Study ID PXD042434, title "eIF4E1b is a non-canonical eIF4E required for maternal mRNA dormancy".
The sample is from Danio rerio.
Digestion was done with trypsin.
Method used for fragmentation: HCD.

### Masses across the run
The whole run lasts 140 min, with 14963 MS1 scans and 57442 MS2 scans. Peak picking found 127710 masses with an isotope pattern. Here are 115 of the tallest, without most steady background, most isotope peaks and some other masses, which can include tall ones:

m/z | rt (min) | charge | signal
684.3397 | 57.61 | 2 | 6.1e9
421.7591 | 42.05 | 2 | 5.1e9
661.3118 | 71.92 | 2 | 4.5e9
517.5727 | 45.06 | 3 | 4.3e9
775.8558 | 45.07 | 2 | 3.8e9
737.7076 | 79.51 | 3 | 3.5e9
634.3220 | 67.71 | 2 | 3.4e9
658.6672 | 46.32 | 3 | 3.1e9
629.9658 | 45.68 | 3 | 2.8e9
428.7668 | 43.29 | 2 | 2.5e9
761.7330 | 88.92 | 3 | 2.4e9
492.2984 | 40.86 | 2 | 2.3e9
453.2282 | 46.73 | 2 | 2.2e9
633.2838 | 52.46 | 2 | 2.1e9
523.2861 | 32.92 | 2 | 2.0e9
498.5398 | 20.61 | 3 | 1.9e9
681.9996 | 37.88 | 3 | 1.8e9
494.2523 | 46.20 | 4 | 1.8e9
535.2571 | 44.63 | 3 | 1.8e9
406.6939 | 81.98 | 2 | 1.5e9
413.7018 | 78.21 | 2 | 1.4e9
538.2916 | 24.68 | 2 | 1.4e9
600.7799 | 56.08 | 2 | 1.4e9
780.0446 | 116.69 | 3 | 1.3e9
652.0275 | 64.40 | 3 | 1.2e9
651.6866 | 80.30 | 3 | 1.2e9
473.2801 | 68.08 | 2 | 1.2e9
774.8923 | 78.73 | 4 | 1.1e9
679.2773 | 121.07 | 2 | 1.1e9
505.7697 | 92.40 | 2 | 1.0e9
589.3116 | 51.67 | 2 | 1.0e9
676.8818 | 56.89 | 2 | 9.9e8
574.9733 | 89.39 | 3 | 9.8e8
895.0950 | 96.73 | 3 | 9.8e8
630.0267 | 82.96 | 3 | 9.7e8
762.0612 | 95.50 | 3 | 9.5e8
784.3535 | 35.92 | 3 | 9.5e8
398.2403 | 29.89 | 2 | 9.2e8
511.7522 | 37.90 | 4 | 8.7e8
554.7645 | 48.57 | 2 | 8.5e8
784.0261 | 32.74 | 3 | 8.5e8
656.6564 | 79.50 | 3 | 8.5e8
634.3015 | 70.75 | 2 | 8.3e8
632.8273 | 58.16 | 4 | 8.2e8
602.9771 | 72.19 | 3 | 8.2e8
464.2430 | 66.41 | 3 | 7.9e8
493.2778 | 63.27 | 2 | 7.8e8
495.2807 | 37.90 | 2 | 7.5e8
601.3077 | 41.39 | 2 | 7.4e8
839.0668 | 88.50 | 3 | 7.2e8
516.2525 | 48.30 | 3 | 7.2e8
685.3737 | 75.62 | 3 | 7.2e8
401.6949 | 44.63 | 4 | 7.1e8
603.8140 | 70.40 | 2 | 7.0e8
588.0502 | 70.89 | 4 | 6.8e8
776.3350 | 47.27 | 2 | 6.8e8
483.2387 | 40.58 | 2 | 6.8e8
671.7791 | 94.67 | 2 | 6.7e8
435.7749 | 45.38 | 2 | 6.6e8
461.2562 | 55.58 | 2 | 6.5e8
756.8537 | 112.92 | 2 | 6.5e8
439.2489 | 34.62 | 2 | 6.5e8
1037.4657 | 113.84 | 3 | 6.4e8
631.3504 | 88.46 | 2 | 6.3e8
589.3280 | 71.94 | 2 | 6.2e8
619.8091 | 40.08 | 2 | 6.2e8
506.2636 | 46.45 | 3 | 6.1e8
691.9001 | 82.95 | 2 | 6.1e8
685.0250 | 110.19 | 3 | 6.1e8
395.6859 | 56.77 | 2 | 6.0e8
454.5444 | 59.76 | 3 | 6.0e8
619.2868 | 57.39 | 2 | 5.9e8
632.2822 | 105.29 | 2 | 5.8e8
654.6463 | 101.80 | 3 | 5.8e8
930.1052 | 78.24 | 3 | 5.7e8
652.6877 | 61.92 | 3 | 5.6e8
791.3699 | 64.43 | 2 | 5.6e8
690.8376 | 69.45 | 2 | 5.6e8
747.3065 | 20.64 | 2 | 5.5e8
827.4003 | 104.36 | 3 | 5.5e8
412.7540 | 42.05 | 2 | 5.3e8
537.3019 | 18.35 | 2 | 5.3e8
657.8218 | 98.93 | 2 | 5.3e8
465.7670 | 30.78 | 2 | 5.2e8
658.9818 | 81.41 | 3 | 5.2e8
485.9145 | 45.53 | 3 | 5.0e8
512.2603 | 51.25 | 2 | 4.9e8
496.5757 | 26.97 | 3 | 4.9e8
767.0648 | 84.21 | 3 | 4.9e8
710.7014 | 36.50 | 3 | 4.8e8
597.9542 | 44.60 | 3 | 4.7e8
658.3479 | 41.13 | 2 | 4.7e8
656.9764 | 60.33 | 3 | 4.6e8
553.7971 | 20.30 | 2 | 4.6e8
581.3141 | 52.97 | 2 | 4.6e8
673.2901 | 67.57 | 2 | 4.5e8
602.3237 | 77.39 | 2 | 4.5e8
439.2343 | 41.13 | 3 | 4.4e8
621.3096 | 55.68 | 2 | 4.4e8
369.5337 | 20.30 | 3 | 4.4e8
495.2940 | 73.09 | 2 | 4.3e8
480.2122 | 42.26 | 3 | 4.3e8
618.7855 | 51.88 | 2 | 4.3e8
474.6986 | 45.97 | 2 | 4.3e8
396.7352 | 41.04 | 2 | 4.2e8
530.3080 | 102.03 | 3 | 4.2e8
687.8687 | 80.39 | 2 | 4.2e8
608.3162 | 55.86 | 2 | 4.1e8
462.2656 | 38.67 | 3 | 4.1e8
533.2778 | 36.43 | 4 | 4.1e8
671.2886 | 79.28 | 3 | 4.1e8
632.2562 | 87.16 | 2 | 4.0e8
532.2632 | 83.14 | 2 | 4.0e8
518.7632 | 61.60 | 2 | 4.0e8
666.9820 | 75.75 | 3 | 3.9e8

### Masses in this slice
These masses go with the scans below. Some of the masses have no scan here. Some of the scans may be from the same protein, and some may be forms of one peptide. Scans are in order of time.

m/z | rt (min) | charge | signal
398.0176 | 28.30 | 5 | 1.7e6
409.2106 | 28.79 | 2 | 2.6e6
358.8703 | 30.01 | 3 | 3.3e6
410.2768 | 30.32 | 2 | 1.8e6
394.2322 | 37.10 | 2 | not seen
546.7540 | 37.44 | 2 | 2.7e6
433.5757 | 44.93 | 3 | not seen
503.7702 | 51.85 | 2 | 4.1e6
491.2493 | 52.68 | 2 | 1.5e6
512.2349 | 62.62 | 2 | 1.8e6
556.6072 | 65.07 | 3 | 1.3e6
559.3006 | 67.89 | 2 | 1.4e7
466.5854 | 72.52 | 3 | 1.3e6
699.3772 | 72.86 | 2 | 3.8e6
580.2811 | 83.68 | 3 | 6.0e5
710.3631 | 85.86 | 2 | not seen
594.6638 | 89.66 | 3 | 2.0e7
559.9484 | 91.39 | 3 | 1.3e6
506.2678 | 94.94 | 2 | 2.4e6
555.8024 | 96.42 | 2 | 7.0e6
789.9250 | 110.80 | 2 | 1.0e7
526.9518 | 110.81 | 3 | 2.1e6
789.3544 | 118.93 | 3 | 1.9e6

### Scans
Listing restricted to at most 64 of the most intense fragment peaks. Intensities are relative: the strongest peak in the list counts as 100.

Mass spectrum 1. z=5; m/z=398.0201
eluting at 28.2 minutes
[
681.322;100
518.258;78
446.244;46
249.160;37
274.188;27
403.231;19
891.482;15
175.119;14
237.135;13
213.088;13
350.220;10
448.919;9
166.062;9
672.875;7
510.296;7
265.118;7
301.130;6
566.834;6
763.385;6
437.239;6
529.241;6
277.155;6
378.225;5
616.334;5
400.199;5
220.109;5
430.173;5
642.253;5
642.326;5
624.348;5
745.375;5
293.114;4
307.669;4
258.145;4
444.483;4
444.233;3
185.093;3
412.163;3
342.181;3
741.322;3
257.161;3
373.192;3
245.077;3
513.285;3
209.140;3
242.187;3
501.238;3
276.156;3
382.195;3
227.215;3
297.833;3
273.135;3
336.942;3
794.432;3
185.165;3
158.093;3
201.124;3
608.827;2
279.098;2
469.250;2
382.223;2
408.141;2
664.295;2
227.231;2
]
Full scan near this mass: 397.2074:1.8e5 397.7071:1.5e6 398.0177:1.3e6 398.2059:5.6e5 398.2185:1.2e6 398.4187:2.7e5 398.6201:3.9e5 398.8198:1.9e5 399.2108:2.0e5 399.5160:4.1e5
Peak annotations: 276.156: y2+, 794.432: y6+, 891.482: y7+, 446.244: y7++, 297.833: y7+++, 510.296: y8++, 566.834: y9++, 378.225: y9+++, 624.348: y10++, 672.875: y11++, 448.919: y11+++, 350.220: b3+, 513.285: b4+, 642.326: b5+, 258.145: y2-H2O+, 437.239: y7-H2O++, 185.165: a2+, 382.223: internal PQR, 400.199: internal VHY, 412.163: internal HYE-H2O, 430.173: internal HYE, 529.241: internal VHYE, 616.334: internal PQRPH, 745.375: internal PQRPHE
Proposed peptide: LVHYEPDLKPQRPHEK
Chance of being right: 0.90
Also possible: nothing close

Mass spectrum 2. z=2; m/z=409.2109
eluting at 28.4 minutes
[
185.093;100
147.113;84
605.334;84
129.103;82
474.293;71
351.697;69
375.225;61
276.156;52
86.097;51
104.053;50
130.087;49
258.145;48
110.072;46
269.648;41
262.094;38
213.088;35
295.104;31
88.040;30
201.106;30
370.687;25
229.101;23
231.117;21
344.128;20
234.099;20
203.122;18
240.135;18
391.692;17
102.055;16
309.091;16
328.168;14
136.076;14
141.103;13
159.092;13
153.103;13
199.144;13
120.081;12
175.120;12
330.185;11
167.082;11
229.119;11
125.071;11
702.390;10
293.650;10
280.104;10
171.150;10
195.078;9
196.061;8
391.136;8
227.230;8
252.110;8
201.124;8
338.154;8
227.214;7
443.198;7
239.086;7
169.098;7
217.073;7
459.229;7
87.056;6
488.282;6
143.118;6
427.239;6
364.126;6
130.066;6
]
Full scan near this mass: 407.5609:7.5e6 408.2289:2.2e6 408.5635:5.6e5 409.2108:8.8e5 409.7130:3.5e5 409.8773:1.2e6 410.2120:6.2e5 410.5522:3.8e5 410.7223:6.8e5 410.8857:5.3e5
Peak annotations: 147.113: y1+, 276.156: y2+, 375.225: y3+, 474.293: y4+, 605.334: y5+, 702.390: y6+, 351.697: y6++, 213.088: b2+, 344.128: b3+, 443.198: b4+, 129.103: y1-H2O+, 130.087: y1-NH3+, 258.145: y2-H2O+, 195.078: b2-H2O+, 88.040: a1+, 185.093: a2+, 171.150: internal VV-CO, 199.144: internal VV, 201.106: internal PM-CO, 201.124: internal VE-CO, 203.122: internal MV-CO, 229.101: internal PM, 229.119: internal VE, 231.117: internal MV, 328.168: internal PMV, 330.185: internal MVV, 427.239: internal PMVV, 459.229: internal MVVE, 102.055: Imm-E, 104.053: Imm-M
Proposed peptide: DPMVVEK
Chance of being right: 0.99
Also possible: nothing close

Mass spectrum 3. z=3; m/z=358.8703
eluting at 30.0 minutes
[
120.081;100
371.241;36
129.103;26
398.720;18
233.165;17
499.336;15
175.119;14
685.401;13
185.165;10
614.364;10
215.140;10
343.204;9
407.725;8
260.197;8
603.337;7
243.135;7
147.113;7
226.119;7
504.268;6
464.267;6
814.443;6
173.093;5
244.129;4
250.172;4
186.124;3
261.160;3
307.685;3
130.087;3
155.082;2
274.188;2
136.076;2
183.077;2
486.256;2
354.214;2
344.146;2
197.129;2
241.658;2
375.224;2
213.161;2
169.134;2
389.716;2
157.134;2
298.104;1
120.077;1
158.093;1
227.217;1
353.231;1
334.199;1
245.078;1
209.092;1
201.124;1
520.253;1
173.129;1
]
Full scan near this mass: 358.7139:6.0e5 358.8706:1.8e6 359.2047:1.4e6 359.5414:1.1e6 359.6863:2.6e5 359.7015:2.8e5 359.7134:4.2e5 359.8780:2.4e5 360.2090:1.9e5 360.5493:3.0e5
Peak annotations: 175.119: y1+, 274.188: y2+, 371.241: y3+, 186.124: y3++, 499.336: y4+, 250.172: y4++, 614.364: y5+, 307.685: y5++, 685.401: y6+, 343.204: y6++, 814.443: y7+, 407.725: y7++, 464.267: y8++, 261.160: b2+, 158.093: y1-NH3+, 353.231: y3-H2O+, 354.214: y3-NH3+, 241.658: y4-NH3++, 334.199: y6-H2O++, 398.720: y7-H2O++, 233.165: a2+, 169.134: internal PV-CO, 197.129: internal PV, 215.140: internal LE-CO, 243.135: internal LE, 244.129: internal DK, 120.081: Imm-F
Proposed peptide: FLEADKPVR
Chance of being right: 0.99
Also possible: nothing close

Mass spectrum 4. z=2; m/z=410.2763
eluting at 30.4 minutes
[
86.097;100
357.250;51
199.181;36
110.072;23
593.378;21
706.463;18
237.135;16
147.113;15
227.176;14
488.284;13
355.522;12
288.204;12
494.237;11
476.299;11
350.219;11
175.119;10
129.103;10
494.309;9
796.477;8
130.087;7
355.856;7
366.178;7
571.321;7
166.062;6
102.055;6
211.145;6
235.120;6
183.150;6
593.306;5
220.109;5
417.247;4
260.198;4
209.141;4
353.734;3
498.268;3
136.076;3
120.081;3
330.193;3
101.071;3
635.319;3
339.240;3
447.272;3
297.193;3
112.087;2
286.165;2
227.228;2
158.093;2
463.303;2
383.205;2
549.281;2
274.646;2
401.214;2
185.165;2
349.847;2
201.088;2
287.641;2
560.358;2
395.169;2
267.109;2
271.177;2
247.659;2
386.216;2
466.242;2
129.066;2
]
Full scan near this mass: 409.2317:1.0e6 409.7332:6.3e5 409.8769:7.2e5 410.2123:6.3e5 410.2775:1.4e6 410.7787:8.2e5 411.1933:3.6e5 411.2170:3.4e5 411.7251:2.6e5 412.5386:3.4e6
Peak annotations: 147.113: y1+, 260.198: y2+, 357.250: y3+, 494.309: y4+, 247.659: y4++, 593.378: y5+, 297.193: y5++, 706.463: y6+, 353.734: y6++, 227.176: b2+, 463.303: b4+, 560.358: b5+, 129.103: y1-H2O+, 130.087: y1-NH3+, 339.240: y3-H2O+, 476.299: y4-H2O+, 199.181: a2+, 183.150: internal PL-CO, 209.141: internal VH-CO, 211.145: internal PL, 235.120: internal HP, 237.135: internal VH, 350.219: internal LVH, 447.272: internal LVHP, 86.097: Imm-L/I, 110.072: Imm-H
Proposed peptide: LLVHPLK
Chance of being right: 0.99
Also possible: nothing close

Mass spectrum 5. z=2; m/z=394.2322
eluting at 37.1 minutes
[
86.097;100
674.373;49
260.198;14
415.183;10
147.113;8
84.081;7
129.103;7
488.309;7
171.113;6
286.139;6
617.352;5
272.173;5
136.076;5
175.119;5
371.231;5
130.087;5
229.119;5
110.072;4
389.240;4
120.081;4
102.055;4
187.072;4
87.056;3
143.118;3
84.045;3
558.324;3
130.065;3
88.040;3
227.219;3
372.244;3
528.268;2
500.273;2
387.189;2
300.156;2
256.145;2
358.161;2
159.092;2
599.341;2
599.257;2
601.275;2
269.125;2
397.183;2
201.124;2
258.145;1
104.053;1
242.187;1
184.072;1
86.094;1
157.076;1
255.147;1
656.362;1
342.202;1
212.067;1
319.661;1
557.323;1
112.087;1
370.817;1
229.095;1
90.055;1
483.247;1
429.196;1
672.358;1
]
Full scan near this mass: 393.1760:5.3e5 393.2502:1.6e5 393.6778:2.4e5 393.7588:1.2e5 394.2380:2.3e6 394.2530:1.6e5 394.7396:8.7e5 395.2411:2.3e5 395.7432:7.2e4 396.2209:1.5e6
Peak annotations: 147.113: y1+, 260.198: y2+, 389.240: y3+, 488.309: y4+, 617.352: y5+, 674.373: y6+, 171.113: b2+, 300.156: b3+, 528.268: b5+, 129.103: y1-H2O+, 130.087: y1-NH3+, 242.187: y2-H2O+, 371.231: y3-H2O+, 599.341: y5-H2O+, 656.362: y6-H2O+, 143.118: a2+, 500.273: a5+, 187.072: internal GE, 201.124: internal EV-CO, 229.119: internal EV, 286.139: internal GEV, 342.202: internal VEL, 358.161: internal EVE, 415.183: internal GEVE, 84.045: Imm-E-H2O, 84.081: Imm-K-NH3, 86.097: Imm-L/I, 102.055: Imm-E
Proposed peptide: IGEVELK
Chance of being right: 0.99
Also possible: nothing close

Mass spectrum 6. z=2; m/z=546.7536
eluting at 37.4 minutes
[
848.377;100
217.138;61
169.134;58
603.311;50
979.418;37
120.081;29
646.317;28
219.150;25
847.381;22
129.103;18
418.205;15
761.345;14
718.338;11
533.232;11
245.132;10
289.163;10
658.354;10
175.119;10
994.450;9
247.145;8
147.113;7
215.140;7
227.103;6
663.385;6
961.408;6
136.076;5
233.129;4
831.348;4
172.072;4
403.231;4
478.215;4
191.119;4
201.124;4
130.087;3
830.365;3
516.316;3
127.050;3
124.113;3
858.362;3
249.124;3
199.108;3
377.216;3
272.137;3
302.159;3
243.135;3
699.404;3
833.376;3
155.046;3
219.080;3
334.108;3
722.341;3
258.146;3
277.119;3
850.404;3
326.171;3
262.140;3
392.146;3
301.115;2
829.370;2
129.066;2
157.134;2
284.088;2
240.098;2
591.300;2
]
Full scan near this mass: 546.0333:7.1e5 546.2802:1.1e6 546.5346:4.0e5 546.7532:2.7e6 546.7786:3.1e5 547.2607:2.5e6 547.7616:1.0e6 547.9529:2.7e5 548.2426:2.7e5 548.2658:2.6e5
Peak annotations: 175.119: y1+, 289.163: y2+, 418.205: y3+, 533.232: y4+, 646.317: y5+, 761.345: y6+, 848.377: y7+, 979.418: y8+, 245.132: b2+, 272.137: y2-NH3+, 830.365: y7-H2O+, 831.348: y7-NH3+, 961.408: y8-H2O+, 217.138: a2+, 219.080: internal MS, 334.108: internal MSD
Proposed peptide: IMSDLDENR
Chance of being right: 0.99
Also possible: nothing close

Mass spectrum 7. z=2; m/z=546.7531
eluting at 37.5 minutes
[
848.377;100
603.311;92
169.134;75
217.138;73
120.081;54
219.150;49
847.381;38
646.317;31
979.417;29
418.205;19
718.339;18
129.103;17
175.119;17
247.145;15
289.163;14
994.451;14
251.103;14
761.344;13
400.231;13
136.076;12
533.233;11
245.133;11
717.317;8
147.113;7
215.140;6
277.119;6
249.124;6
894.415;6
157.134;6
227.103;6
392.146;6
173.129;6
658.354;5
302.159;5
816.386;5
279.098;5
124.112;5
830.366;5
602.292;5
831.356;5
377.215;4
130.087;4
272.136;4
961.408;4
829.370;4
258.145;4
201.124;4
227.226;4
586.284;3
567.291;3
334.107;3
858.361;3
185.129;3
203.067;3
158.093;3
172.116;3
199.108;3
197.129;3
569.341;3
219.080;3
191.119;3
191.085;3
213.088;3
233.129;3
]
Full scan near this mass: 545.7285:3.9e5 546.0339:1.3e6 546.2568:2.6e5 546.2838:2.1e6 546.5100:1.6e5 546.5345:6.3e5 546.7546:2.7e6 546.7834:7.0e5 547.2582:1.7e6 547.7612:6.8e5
Same precursor as scan 6 and at about the same time. Shared peaks include that scan's y1+, y2+, y3+, y4+, y5+, y6+, y7+ and y8+.
Peak annotations: 175.119: y1+, 289.163: y2+, 418.205: y3+, 533.233: y4+, 646.317: y5+, 761.344: y6+, 848.377: y7+, 979.417: y8+, 245.133: b2+, 158.093: y1-NH3+, 272.136: y2-NH3+, 830.366: y7-H2O+, 831.356: y7-NH3+, 961.408: y8-H2O+, 217.138: a2+, 334.107: internal MSD
Proposed peptide: IMSDLDENR
Chance of being right: 0.99
Also possible: nothing close

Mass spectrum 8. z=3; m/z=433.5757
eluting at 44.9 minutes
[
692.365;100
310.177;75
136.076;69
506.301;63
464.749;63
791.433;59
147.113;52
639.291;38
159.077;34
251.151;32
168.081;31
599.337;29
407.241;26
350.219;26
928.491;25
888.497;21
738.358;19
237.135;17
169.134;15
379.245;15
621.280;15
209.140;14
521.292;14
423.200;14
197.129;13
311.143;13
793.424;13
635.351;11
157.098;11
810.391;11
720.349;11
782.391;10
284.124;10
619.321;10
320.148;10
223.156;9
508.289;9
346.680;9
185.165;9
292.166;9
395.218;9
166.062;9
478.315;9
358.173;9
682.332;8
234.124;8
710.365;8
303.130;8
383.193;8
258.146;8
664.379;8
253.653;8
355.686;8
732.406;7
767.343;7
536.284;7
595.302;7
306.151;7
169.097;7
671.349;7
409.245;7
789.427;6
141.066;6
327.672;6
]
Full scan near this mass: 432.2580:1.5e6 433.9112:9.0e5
Peak annotations: 147.113: y1+, 310.177: y2+, 409.245: y3+, 506.301: y4+, 253.653: y4++, 692.365: y6+, 791.433: y7+, 928.491: y8+, 464.749: y8++, 521.292: y9++, 599.337: y11++, 159.077: b2+, 258.146: b3+, 508.289: b5+, 664.379: b7+, 793.424: b8+, 292.166: y2-H2O+, 141.066: b2-H2O+, 157.098: internal GV, 169.134: internal PV-CO, 197.129: internal PV, 209.140: internal HV-CO, 223.156: internal LH-CO, 237.135: internal HV, 251.151: internal LH, 284.124: internal GEP, 350.219: internal VLH, 383.193: internal VGEP, 407.241: internal GVLH, 423.200: internal HVGE, 136.076: Imm-Y
Proposed peptide: TGVLHVGEPVYK
Chance of being right: 0.99
Also possible: nothing close

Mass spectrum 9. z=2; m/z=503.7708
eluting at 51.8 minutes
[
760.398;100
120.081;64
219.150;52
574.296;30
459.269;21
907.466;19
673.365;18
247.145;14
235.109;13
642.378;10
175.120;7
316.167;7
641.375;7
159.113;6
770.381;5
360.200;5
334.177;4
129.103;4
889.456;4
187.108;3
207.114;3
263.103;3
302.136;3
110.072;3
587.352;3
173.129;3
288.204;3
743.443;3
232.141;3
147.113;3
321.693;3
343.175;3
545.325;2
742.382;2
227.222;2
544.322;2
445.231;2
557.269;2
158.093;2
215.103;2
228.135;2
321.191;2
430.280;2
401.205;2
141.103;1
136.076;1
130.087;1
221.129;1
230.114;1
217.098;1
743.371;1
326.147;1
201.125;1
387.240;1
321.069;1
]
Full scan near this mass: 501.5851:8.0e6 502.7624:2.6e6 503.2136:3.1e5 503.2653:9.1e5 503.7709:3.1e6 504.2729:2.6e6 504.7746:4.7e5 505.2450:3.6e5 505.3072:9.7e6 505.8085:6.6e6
Peak annotations: 175.120: y1+, 232.141: y2+, 360.200: y3+, 459.269: y4+, 574.296: y5+, 673.365: y6+, 760.398: y7+, 907.466: y8+, 247.145: b2+, 334.177: b3+, 158.093: y1-NH3+, 343.175: y3-NH3+, 557.269: y5-NH3+, 742.382: y7-H2O+, 743.371: y7-NH3+, 889.456: y8-H2O+, 445.231: y8-H2O++, 316.167: b3-H2O+, 219.150: a2+, 159.113: internal SV-CO, 187.108: internal SV, 207.114: internal FS-CO, 215.103: internal VD, 217.098: internal FS-H2O, 228.135: internal VQ, 235.109: internal FS, 302.136: internal SVD, 401.205: internal SVDV, 120.081: Imm-F
Proposed peptide: VFSVDVQGR
Chance of being right: 0.99
Also possible: nothing close

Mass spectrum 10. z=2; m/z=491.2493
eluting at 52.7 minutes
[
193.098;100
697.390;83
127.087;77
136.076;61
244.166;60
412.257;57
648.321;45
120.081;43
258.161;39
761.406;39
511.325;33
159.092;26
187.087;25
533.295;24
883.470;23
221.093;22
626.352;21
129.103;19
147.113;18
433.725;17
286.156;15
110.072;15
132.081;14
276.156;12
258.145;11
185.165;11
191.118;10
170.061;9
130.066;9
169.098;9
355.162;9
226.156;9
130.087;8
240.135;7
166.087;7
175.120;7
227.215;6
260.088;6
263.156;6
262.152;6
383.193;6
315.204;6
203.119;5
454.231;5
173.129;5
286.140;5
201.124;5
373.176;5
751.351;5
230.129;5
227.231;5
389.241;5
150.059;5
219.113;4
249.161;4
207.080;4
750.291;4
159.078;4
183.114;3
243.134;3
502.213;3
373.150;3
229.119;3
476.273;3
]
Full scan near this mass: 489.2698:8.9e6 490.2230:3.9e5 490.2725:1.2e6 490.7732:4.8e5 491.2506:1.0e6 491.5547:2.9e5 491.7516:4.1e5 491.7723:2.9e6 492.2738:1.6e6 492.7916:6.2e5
Peak annotations: 147.113: y1+, 276.156: y2+, 389.241: y3+, 476.273: y4+, 533.295: y5+, 648.321: y6+, 761.406: y7+, 221.093: b2+, 129.103: y1-H2O+, 130.087: y1-NH3+, 258.145: y2-H2O+, 230.129: y4-NH3++, 193.098: a2+, 260.088: internal DGS, 286.140: internal LDG, 373.176: internal LDGS, 136.076: Imm-Y
Proposed peptide: GYLDGSLEK
Chance of being right: 0.99
Also possible: nothing close

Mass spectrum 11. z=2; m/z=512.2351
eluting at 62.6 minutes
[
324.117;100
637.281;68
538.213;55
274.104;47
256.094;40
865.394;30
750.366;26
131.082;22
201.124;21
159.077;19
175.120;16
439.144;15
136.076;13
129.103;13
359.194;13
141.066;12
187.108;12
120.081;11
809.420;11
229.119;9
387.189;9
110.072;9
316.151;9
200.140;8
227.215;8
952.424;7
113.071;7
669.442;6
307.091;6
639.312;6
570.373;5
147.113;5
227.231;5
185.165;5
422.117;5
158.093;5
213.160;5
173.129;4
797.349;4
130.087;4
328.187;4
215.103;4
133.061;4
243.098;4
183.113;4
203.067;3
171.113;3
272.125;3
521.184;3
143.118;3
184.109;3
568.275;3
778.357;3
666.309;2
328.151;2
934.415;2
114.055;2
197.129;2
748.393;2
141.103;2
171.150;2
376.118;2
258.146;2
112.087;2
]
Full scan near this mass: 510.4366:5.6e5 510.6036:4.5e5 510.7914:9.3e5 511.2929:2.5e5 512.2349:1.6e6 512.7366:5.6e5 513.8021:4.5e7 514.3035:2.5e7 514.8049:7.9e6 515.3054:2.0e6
Peak annotations: 175.120: y1+, 324.117: y2+, 439.144: y3+, 538.213: y4+, 637.281: y5+, 750.366: y6+, 865.394: y7+, 952.424: y8+, 159.077: b2+, 274.104: b3+, 387.189: b4+, 158.093: y1-NH3+, 307.091: y2-NH3+, 422.117: y3-NH3+, 521.184: y4-NH3+, 934.415: y8-H2O+, 141.066: b2-H2O+, 256.094: b3-H2O+, 131.082: a2+, 359.194: a4+, 185.165: internal LV-CO, 187.108: internal VD-CO, 201.124: internal DL-CO, 203.067: internal SD, 213.160: internal LV, 215.103: internal VD, 229.119: internal DL, 316.151: internal SDL, 328.187: internal DLV, 112.087: Imm-R-NH3
Proposed peptide: ASDLVVDC[+45.9877]R
Chance of being right: 0.90
Also possible: nothing close

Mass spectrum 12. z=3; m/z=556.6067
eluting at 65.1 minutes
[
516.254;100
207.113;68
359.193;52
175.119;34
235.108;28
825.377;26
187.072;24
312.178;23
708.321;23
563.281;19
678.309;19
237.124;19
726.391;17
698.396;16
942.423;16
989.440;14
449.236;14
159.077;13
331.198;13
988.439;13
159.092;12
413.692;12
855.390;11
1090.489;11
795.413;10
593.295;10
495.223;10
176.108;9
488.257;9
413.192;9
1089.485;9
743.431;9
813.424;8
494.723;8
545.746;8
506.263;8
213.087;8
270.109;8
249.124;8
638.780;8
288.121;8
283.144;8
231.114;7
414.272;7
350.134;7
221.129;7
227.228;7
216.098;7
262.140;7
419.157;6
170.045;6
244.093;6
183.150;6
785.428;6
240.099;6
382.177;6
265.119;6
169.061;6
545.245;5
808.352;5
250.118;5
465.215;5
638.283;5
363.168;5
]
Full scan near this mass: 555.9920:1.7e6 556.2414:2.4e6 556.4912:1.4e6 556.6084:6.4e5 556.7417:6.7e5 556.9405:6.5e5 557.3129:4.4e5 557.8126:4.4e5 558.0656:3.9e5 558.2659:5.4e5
Peak annotations: 262.140: y2+, 359.193: y3+, 506.263: y4+, 593.295: y5+, 708.321: y6+, 855.390: y7+, 942.423: y8+, 516.254: b5+, 726.391: b7+, 813.424: b8+, 250.118: b5-NH3++, 795.413: b8-H2O+, 488.257: a5+, 698.396: a7+, 785.428: a8+, 350.134: internal SFD
Proposed peptide: RNTSGPLSFDSFPDK
Chance of being right: 0.99
Also possible: nothing close

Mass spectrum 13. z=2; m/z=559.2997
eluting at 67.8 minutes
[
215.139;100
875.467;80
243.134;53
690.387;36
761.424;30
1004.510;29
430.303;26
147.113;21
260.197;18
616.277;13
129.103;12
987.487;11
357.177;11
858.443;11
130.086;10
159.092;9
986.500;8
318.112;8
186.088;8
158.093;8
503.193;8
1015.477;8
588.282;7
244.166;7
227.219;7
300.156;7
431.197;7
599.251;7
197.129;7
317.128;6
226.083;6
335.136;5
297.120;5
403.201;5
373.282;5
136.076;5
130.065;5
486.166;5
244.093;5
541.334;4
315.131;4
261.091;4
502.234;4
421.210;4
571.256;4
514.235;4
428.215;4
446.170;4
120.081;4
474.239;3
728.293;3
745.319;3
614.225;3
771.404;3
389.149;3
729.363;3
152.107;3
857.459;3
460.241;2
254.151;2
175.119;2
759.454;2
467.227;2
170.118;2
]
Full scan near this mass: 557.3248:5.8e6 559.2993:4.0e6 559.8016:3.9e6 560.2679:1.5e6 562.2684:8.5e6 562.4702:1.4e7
Peak annotations: 147.113: y1+, 260.197: y2+, 373.282: y3+, 430.303: y4+, 690.387: y6+, 761.424: y7+, 875.467: y8+, 1004.510: y9+, 243.134: b2+, 357.177: b3+, 428.215: b4+, 745.319: b7+, 129.103: y1-H2O+, 130.086: y1-NH3+, 541.334: y5-H2O+, 857.459: y8-H2O+, 858.443: y8-NH3+, 986.500: y9-H2O+, 987.487: y9-NH3+, 728.293: b7-NH3+, 215.139: a2+, 158.093: internal NA-CO, 186.088: internal NA, 226.083: internal EN-H2O, 244.093: internal EN, 261.091: internal ME, 297.120: internal ENA-H2O, 300.156: internal EGL, 315.131: internal ENA, 317.128: internal NAM, 318.112: internal MEG, 389.149: internal AMEG, 431.197: internal MEGL, 446.170: internal ENAM
Proposed peptide: LENAMEGLIK
Chance of being right: 0.99
Also possible: nothing close

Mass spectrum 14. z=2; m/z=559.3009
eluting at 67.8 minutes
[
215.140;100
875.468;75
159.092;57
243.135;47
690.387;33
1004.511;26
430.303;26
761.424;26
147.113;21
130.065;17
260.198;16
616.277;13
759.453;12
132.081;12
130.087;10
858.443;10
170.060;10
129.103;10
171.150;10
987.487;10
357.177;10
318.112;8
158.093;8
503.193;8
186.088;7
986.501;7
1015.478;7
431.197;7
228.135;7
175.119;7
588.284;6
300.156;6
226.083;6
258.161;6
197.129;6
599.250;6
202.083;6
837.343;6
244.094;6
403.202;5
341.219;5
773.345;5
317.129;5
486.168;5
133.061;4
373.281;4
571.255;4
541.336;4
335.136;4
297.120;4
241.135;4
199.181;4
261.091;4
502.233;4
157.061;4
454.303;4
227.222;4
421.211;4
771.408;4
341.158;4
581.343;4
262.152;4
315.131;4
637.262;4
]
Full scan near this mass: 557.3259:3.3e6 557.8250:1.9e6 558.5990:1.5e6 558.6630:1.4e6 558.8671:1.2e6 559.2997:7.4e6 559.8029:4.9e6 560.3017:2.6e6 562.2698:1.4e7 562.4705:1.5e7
The same precursor as scan 13 and at about the same time. Shared peaks include that scan's y1+, y2+, y3+, y4+, y6+, y7+, y8+ and y9+.
Peak annotations: 147.113: y1+, 260.198: y2+, 373.281: y3+, 430.303: y4+, 690.387: y6+, 761.424: y7+, 875.468: y8+, 1004.511: y9+, 243.135: b2+, 357.177: b3+, 129.103: y1-H2O+, 130.087: y1-NH3+, 541.336: y5-H2O+, 858.443: y8-NH3+, 986.501: y9-H2O+, 987.487: y9-NH3+, 215.140: a2+, 158.093: internal NA-CO, 186.088: internal NA, 226.083: internal EN-H2O, 244.094: internal EN, 261.091: internal ME, 297.120: internal ENA-H2O, 300.156: internal EGL, 315.131: internal ENA, 317.129: internal NAM, 318.112: internal MEG, 431.197: internal MEGL
Proposed peptide: LENAMEGLIK
Chance of being right: 0.99
Also possible: nothing close

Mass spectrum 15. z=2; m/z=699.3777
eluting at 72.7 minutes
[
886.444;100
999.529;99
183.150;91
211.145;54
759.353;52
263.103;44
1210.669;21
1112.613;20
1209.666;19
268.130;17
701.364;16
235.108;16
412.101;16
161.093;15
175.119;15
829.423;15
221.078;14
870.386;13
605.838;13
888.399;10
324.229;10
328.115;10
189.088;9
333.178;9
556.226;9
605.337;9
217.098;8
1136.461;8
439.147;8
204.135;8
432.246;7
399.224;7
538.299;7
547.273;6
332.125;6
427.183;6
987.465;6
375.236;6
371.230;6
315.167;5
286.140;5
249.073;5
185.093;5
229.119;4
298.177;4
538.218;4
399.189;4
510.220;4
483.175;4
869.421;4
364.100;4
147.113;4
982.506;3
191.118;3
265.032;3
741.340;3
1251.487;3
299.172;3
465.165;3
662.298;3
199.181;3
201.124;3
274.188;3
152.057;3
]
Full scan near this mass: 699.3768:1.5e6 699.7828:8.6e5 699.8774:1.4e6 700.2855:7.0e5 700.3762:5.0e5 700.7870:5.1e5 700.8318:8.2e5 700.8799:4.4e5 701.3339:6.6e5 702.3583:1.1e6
Peak annotations: 175.119: y1+, 274.188: y2+, 375.236: y3+, 538.299: y4+, 701.364: y5+, 829.423: y6+, 886.444: y7+, 999.529: y8+, 1112.613: y9+, 1209.666: y10+, 605.337: y10++, 189.088: b2+, 286.140: b3+, 399.224: b4+, 869.421: y7-NH3+, 982.506: y8-NH3+, 268.130: b3-H2O+, 161.093: a2+, 371.230: a4+, 183.150: internal PI-CO, 185.093: internal SP, 201.124: internal TV, 211.145: internal PI, 298.177: internal SPI, 299.172: internal LGQ, 324.229: internal PIL, 1210.669: y10+ isotope
Proposed peptide: TSPILGQYYTVR
Chance of being right: 0.99
Also possible: nothing close

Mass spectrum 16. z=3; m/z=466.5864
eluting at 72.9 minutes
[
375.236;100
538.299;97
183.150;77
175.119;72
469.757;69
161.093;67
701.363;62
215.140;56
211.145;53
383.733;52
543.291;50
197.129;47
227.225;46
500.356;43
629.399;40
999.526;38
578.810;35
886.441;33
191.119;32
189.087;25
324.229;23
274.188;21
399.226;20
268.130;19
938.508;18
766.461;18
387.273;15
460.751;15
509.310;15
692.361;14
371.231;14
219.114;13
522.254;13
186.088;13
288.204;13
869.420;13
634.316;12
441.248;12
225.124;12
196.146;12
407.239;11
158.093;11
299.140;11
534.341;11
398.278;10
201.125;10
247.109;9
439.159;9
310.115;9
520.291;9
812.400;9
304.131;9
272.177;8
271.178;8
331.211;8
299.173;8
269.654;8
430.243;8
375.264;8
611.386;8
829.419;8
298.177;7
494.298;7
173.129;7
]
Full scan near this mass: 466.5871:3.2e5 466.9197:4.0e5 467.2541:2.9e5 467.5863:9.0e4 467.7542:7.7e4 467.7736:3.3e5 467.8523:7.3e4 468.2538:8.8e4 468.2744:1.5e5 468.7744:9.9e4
The same neutral mass as scan 15, in a different charge state and at about the same time. The peaks in common include that scan's y1+, y2+, y3+, y4+, y5+, y6+, y7+ and y8+.
Peak annotations: 175.119: y1+, 274.188: y2+, 375.236: y3+, 538.299: y4+, 269.654: y4++, 701.363: y5+, 829.419: y6+, 886.441: y7+, 999.526: y8+, 189.087: b2+, 399.226: b4+, 158.093: y1-NH3+, 520.291: y4-H2O+, 812.400: y6-NH3+, 869.420: y7-NH3+, 268.130: b3-H2O+, 494.298: b5-H2O+, 161.093: a2+, 371.231: a4+, 298.177: internal SPI, 299.173: internal LGQ, 324.229: internal PIL, 509.310: internal PILGQ
Proposed peptide: TSPILGQYYTVR
Chance of being right: 0.99
Also possible: nothing close

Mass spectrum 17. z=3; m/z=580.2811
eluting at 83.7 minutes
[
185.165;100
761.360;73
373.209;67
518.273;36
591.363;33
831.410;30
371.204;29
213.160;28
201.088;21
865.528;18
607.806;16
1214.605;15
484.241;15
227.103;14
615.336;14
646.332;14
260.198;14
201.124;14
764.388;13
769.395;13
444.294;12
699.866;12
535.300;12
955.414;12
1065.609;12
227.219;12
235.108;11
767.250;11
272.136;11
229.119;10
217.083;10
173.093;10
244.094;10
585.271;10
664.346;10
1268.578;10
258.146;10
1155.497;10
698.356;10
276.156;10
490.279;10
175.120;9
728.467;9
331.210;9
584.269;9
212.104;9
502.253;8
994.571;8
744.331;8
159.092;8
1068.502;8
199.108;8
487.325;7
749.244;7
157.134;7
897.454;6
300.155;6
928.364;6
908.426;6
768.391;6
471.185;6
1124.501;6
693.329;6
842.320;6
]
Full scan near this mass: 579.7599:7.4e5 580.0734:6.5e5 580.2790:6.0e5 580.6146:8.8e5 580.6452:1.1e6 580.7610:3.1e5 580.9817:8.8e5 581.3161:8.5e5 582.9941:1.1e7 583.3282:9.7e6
Peak annotations: 276.156: y2+, 373.209: y3+, 502.253: y4+, 615.336: y5+, 831.410: y7+, 272.136: b2+, 371.204: b3+, 518.273: b4+, 646.332: b5+, 761.360: b6+, 908.426: b7+, 1124.501: b9+, 258.146: y2-H2O+, 484.241: y4-H2O+, 744.331: b6-NH3+, 490.279: a4+
Proposed peptide: RDVFQDFSELEPEK
Chance of being right: 0.99
Also possible: nothing close

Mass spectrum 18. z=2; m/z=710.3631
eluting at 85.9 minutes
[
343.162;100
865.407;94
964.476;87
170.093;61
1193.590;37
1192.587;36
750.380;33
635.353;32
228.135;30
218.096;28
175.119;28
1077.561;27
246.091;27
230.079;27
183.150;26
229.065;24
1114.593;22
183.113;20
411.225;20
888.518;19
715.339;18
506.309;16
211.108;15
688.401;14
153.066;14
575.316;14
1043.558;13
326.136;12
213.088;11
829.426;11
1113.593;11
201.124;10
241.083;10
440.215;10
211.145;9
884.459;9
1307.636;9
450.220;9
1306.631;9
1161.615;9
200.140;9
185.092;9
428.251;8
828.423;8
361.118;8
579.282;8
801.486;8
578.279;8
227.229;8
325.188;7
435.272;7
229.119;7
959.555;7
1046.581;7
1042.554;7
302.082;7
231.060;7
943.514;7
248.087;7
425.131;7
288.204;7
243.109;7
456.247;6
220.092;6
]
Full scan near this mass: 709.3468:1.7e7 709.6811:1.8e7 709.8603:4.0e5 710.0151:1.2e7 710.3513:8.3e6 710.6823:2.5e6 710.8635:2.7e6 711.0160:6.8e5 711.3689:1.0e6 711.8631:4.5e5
Peak annotations: 175.119: y1+, 288.204: y2+, 435.272: y3+, 506.309: y4+, 635.353: y5+, 750.380: y6+, 865.407: y7+, 964.476: y8+, 1077.561: y9+, 1192.587: y10+, 1306.631: y11+, 228.135: b2+, 343.162: b3+, 456.247: b4+, 211.108: b2-NH3+, 326.136: b3-NH3+, 200.140: a2+, 428.251: a4+, 201.124: internal DL-CO, 229.119: internal DL, 230.079: internal ND, 231.060: internal DD, 1193.590: y10+ isotope, 1307.636: y11+ isotope
Proposed peptide: LNDLVDDEAFIR
Chance of being right: 0.99
Also possible: nothing close
Looks chimeric with: NMDPLNDNVATLLHQSTDK, 3+, precursor 709.35. Ions: 246.091: b2+, 361.118: b3+, 450.220: y4+, 578.279: y5+, 715.339: y6+, 828.423: y7+, 1042.554: y9+, 1113.593: y10+

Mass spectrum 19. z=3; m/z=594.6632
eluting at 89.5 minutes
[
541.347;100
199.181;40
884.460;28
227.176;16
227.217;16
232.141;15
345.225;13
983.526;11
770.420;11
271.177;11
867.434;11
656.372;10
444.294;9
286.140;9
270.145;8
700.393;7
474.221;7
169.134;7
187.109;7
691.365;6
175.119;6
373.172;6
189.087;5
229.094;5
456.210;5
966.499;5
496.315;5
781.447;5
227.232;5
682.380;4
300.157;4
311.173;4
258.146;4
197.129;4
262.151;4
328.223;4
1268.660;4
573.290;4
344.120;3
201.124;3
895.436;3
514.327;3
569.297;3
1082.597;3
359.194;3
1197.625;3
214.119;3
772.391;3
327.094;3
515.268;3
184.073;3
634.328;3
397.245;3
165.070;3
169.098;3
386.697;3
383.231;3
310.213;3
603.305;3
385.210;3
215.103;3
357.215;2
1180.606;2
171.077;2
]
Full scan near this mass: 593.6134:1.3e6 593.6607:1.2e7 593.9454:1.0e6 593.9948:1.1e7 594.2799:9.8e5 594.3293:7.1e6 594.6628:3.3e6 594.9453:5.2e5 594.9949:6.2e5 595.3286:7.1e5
Peak annotations: 175.119: y1+, 232.141: y2+, 345.225: y3+, 444.294: y4+, 541.347: y5+, 271.177: y5++, 656.372: y6+, 770.420: y7+, 884.460: y8+, 983.526: y9+, 1082.597: y10+, 1197.625: y11+, 1268.660: y12+, 227.176: b2+, 328.223: b3+, 514.327: b5+, 700.393: b7+, 867.434: y8-NH3+, 966.499: y9-NH3+, 1180.606: y11-NH3+, 310.213: b3-H2O+, 397.245: b4-H2O+, 496.315: b5-H2O+, 682.380: b7-H2O+, 781.447: b8-H2O+, 199.181: a2+, 169.098: internal SV-H2O, 169.134: internal PV-CO, 171.077: internal TS-H2O, 187.109: internal SV, 189.087: internal TS, 197.129: internal PV, 214.119: internal VN, 215.103: internal DV, 229.094: internal NN, 258.146: internal SVA, 286.140: internal VAD, 344.120: internal NND, 359.194: internal TSVA, 373.172: internal SVAD, 385.210: internal VADV
Proposed peptide: LITSVADVVNNDPVIGR
Chance of being right: 0.99
Also possible: nothing close

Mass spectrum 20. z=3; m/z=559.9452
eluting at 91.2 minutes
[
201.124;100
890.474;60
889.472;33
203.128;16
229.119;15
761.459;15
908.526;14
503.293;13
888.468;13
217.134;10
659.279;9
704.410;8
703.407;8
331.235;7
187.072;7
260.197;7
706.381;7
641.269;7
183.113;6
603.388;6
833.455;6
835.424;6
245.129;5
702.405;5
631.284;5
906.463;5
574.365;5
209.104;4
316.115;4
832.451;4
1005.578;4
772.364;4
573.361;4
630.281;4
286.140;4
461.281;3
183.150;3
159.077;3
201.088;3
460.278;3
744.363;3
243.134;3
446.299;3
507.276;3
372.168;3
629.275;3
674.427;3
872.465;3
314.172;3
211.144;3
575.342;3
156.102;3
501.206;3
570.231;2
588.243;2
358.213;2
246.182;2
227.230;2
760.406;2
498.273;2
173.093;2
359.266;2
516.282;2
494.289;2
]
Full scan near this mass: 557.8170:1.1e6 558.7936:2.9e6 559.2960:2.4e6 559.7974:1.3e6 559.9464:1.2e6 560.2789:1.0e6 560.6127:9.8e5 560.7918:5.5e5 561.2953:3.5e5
Peak annotations: 260.197: y2+, 359.266: y3+, 446.299: y4+, 575.342: y5+, 706.381: y6+, 835.424: y7+, 906.463: y8+, 209.104: b2+, 372.168: b3+, 501.206: b4+, 588.243: b5+, 659.279: b6+, 772.364: b7+, 570.231: b5-H2O+, 641.269: b6-H2O+, 631.284: a6+
Proposed peptide: AHYESALAEMESVLK
Chance of being right: 0.90
Also possible: nothing close
Looks chimeric with: IPFSAPFLVK, 2+, precursor 559.84. Ions: 211.144: b2+, 246.182: y2+, 358.213: b3+, 516.282: b5+, 603.388: y5+, 674.427: y6+, 760.406: b7+, 761.459: y7+, 908.526: y8+, 1005.578: y9+

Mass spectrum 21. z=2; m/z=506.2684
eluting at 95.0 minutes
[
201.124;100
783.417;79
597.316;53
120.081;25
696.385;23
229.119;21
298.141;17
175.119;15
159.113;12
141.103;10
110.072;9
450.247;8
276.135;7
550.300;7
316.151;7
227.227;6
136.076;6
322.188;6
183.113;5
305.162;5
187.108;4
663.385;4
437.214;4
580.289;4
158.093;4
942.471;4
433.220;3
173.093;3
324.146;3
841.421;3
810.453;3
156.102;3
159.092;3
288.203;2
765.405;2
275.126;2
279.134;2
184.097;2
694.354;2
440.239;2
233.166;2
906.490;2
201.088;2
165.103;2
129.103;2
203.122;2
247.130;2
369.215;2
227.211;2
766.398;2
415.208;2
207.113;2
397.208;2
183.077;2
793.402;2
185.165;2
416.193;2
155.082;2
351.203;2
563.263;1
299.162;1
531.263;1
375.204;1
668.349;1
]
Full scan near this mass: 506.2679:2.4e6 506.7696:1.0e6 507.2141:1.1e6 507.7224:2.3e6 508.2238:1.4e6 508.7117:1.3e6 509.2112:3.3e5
Peak annotations: 175.119: y1+, 322.188: y2+, 450.247: y3+, 597.316: y4+, 299.162: y4++, 696.385: y5+, 783.417: y6+, 229.119: b2+, 316.151: b3+, 158.093: y1-NH3+, 305.162: y2-NH3+, 433.220: y3-NH3+, 580.289: y4-NH3+, 765.405: y6-H2O+, 440.239: y7-NH3++, 298.141: b3-H2O+, 397.208: b4-H2O+, 201.124: a2+, 159.113: internal SV-CO, 187.108: internal SV, 276.135: internal FQ, 375.204: internal VFQ, 120.081: Imm-F
Proposed peptide: DLSVFQFR
Chance of being right: 0.99
Also possible: nothing close

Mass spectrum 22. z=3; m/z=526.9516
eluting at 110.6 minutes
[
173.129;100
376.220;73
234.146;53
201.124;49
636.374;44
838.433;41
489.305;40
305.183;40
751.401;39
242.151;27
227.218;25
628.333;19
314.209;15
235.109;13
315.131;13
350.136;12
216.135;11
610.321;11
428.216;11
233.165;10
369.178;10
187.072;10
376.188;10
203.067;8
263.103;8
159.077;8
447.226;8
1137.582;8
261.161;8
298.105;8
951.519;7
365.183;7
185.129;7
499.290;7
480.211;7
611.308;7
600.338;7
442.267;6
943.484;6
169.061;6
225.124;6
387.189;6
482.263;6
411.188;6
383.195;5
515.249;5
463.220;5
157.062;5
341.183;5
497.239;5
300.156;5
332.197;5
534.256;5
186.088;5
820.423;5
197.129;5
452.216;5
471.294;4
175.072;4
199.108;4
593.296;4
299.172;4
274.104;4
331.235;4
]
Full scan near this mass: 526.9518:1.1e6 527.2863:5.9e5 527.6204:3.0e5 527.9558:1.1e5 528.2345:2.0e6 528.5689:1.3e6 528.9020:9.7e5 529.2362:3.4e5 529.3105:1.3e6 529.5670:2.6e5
Peak annotations: 234.146: y2+, 305.183: y3+, 376.220: y4+, 489.305: y5+, 636.374: y6+, 751.401: y7+, 838.433: y8+, 951.519: y9+, 1137.582: y11+, 201.124: b2+, 314.209: b3+, 442.267: b4+, 499.290: b5+, 628.333: b6+, 943.484: b9+, 216.135: y2-H2O+, 471.294: y5-H2O+, 820.423: y8-H2O+, 482.263: b5-NH3+, 610.321: b6-H2O+, 611.308: b6-NH3+, 173.129: a2+, 600.338: a6+, 159.077: internal AS, 169.061: internal GE-H2O, 175.072: internal SD-CO, 185.129: internal LA, 186.088: internal QG, 187.072: internal GE, 203.067: internal SD, 233.165: internal FL-CO, 235.109: internal DF-CO, 242.151: internal LQ, 261.161: internal FL, 263.103: internal DF, 299.172: internal LQG, 300.156: internal GEL, 315.131: internal QGE, 332.197: internal FLA, 350.136: internal SDF, 376.188: internal DFL, 387.189: internal GELS, 428.216: internal LQGE, 447.226: internal DFLA, 463.220: internal LSDF
Proposed peptide: SLLQGELSDFLAASK
Chance of being right: 0.99
Also possible: nothing close

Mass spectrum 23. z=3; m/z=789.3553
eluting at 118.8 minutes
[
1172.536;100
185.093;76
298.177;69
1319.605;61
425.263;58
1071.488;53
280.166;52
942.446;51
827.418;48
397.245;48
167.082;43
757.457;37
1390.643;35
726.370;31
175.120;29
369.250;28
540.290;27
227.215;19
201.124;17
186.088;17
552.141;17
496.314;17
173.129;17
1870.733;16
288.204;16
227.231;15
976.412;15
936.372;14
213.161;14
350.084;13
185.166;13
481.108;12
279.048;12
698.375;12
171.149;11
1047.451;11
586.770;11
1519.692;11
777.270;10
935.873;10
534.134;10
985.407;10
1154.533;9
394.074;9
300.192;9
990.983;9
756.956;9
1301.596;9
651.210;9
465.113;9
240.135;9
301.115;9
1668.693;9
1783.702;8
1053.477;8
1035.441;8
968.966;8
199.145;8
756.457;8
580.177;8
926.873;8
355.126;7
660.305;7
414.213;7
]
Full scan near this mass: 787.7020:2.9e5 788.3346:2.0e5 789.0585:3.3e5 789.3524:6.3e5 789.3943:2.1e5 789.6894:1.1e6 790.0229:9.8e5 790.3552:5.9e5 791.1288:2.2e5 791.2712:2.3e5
Peak annotations: 175.120: y1+, 288.204: y2+, 425.263: y3+, 540.290: y4+, 726.370: y5+, 827.418: y6+, 414.213: y6++, 942.446: y7+, 1071.488: y8+, 1172.536: y9+, 586.770: y9++, 1319.605: y10+, 660.305: y10++, 1390.643: y11+, 1519.692: y12+, 1668.693: y13+, 1783.702: y14+, 1870.733: y15+, 935.873: y15++, 985.407: y16++, 185.093: b2+, 298.177: b3+, 397.245: b4+, 496.314: b5+, 698.375: b7+, 976.412: b9+, 1047.451: b10+, 1053.477: y8-H2O+, 1154.533: y9-H2O+, 1301.596: y10-H2O+, 926.873: y15-H2O++, 167.082: b2-H2O+, 280.166: b3-H2O+, 369.250: a4+, 171.149: internal VV-CO, 173.129: internal SI-CO, 185.166: internal IV-CO, 199.145: internal VV, 201.124: internal SI, 213.161: internal IV, 279.048: internal C[+45.9877]E, 300.192: internal SIV, 350.084: internal C[+45.9877]EA, 394.074: internal DC[+45.9877]E, 465.113: internal DC[+45.9877]EA, 481.108: internal SDC[+45.9877]E, 936.372: y15++ isotope
Proposed peptide: PSIVVSDC[+45.9877]EAFTEDTWDHIR
Chance of being right: 0.90
Also possible: nothing close

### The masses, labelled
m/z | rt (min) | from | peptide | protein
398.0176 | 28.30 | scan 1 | LVHYEPDLKPQRPHEK | mtarc1
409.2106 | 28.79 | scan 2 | DPMVVEK | s100a1
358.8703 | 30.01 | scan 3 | FLEADKPVR | mtarc1
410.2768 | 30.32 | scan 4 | LLVHPLK | mtarc1
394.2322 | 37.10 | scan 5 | IGEVELK | mtarc1
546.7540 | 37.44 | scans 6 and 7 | IMSDLDENR | s100a1
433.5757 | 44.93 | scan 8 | TGVLHVGEPVYK | mtarc1
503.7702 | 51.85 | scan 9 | VFSVDVQGR | mtarc1
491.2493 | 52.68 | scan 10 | GYLDGSLEK | cyp20a1
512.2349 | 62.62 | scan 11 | ASDLVVDC[+45.9877]R | a variant or close relative of mtarc1
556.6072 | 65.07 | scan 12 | RNTSGPLSFDSFPDK | pygl
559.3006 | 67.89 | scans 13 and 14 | LENAMEGLIK | s100a1
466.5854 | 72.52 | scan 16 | TSPILGQYYTVR | mtarc1
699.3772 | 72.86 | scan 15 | TSPILGQYYTVR | mtarc1
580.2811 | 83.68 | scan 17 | RDVFQDFSELEPEK | pygl
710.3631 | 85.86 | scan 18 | LNDLVDDEAFIR | pygl
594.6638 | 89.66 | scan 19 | LITSVADVVNNDPVIGR | pygl
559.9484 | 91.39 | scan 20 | AHYESALAEMESVLK | cyp20a1
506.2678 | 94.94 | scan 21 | DLSVFQFR | mtarc1
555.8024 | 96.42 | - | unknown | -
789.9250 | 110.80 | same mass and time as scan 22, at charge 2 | SLLQGELSDFLAASK | s100a1
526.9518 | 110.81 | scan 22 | SLLQGELSDFLAASK | s100a1
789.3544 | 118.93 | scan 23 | PSIVVSDC[+45.9877]EAFTEDTWDHIR | mtarc1

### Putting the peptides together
- Scans 1, 3, 4, 5, 8, 9, 11, 15, 16, 21 and 23: 10 peptides of Mitochondrial amidoxime-reducing component 1 (mtarc1, Q58EJ9) or of its close relatives.
- Scans 2, 6, 7, 13, 14 and 22: 4 peptides of Protein S100-A1 isoform X1 (s100a1, A0AC58HGB7). These scans cover residues 5-14 and 36-66 of its 96 residues.
- Scans 10 and 20: 2 peptides of Cytochrome P450 20A1 (cyp20a1, F1QHW0). These scans cover residues 209-217 and 223-237 of its 463 residues.
- Scans 12, 17, 18 and 19: 4 peptides of Glycogen phosphorylase, liver form isoform X2 (pygl, A0AC58H0W7). These scans cover residues 328-342, 475-488, 531-542 and 632-648 of its 864 residues.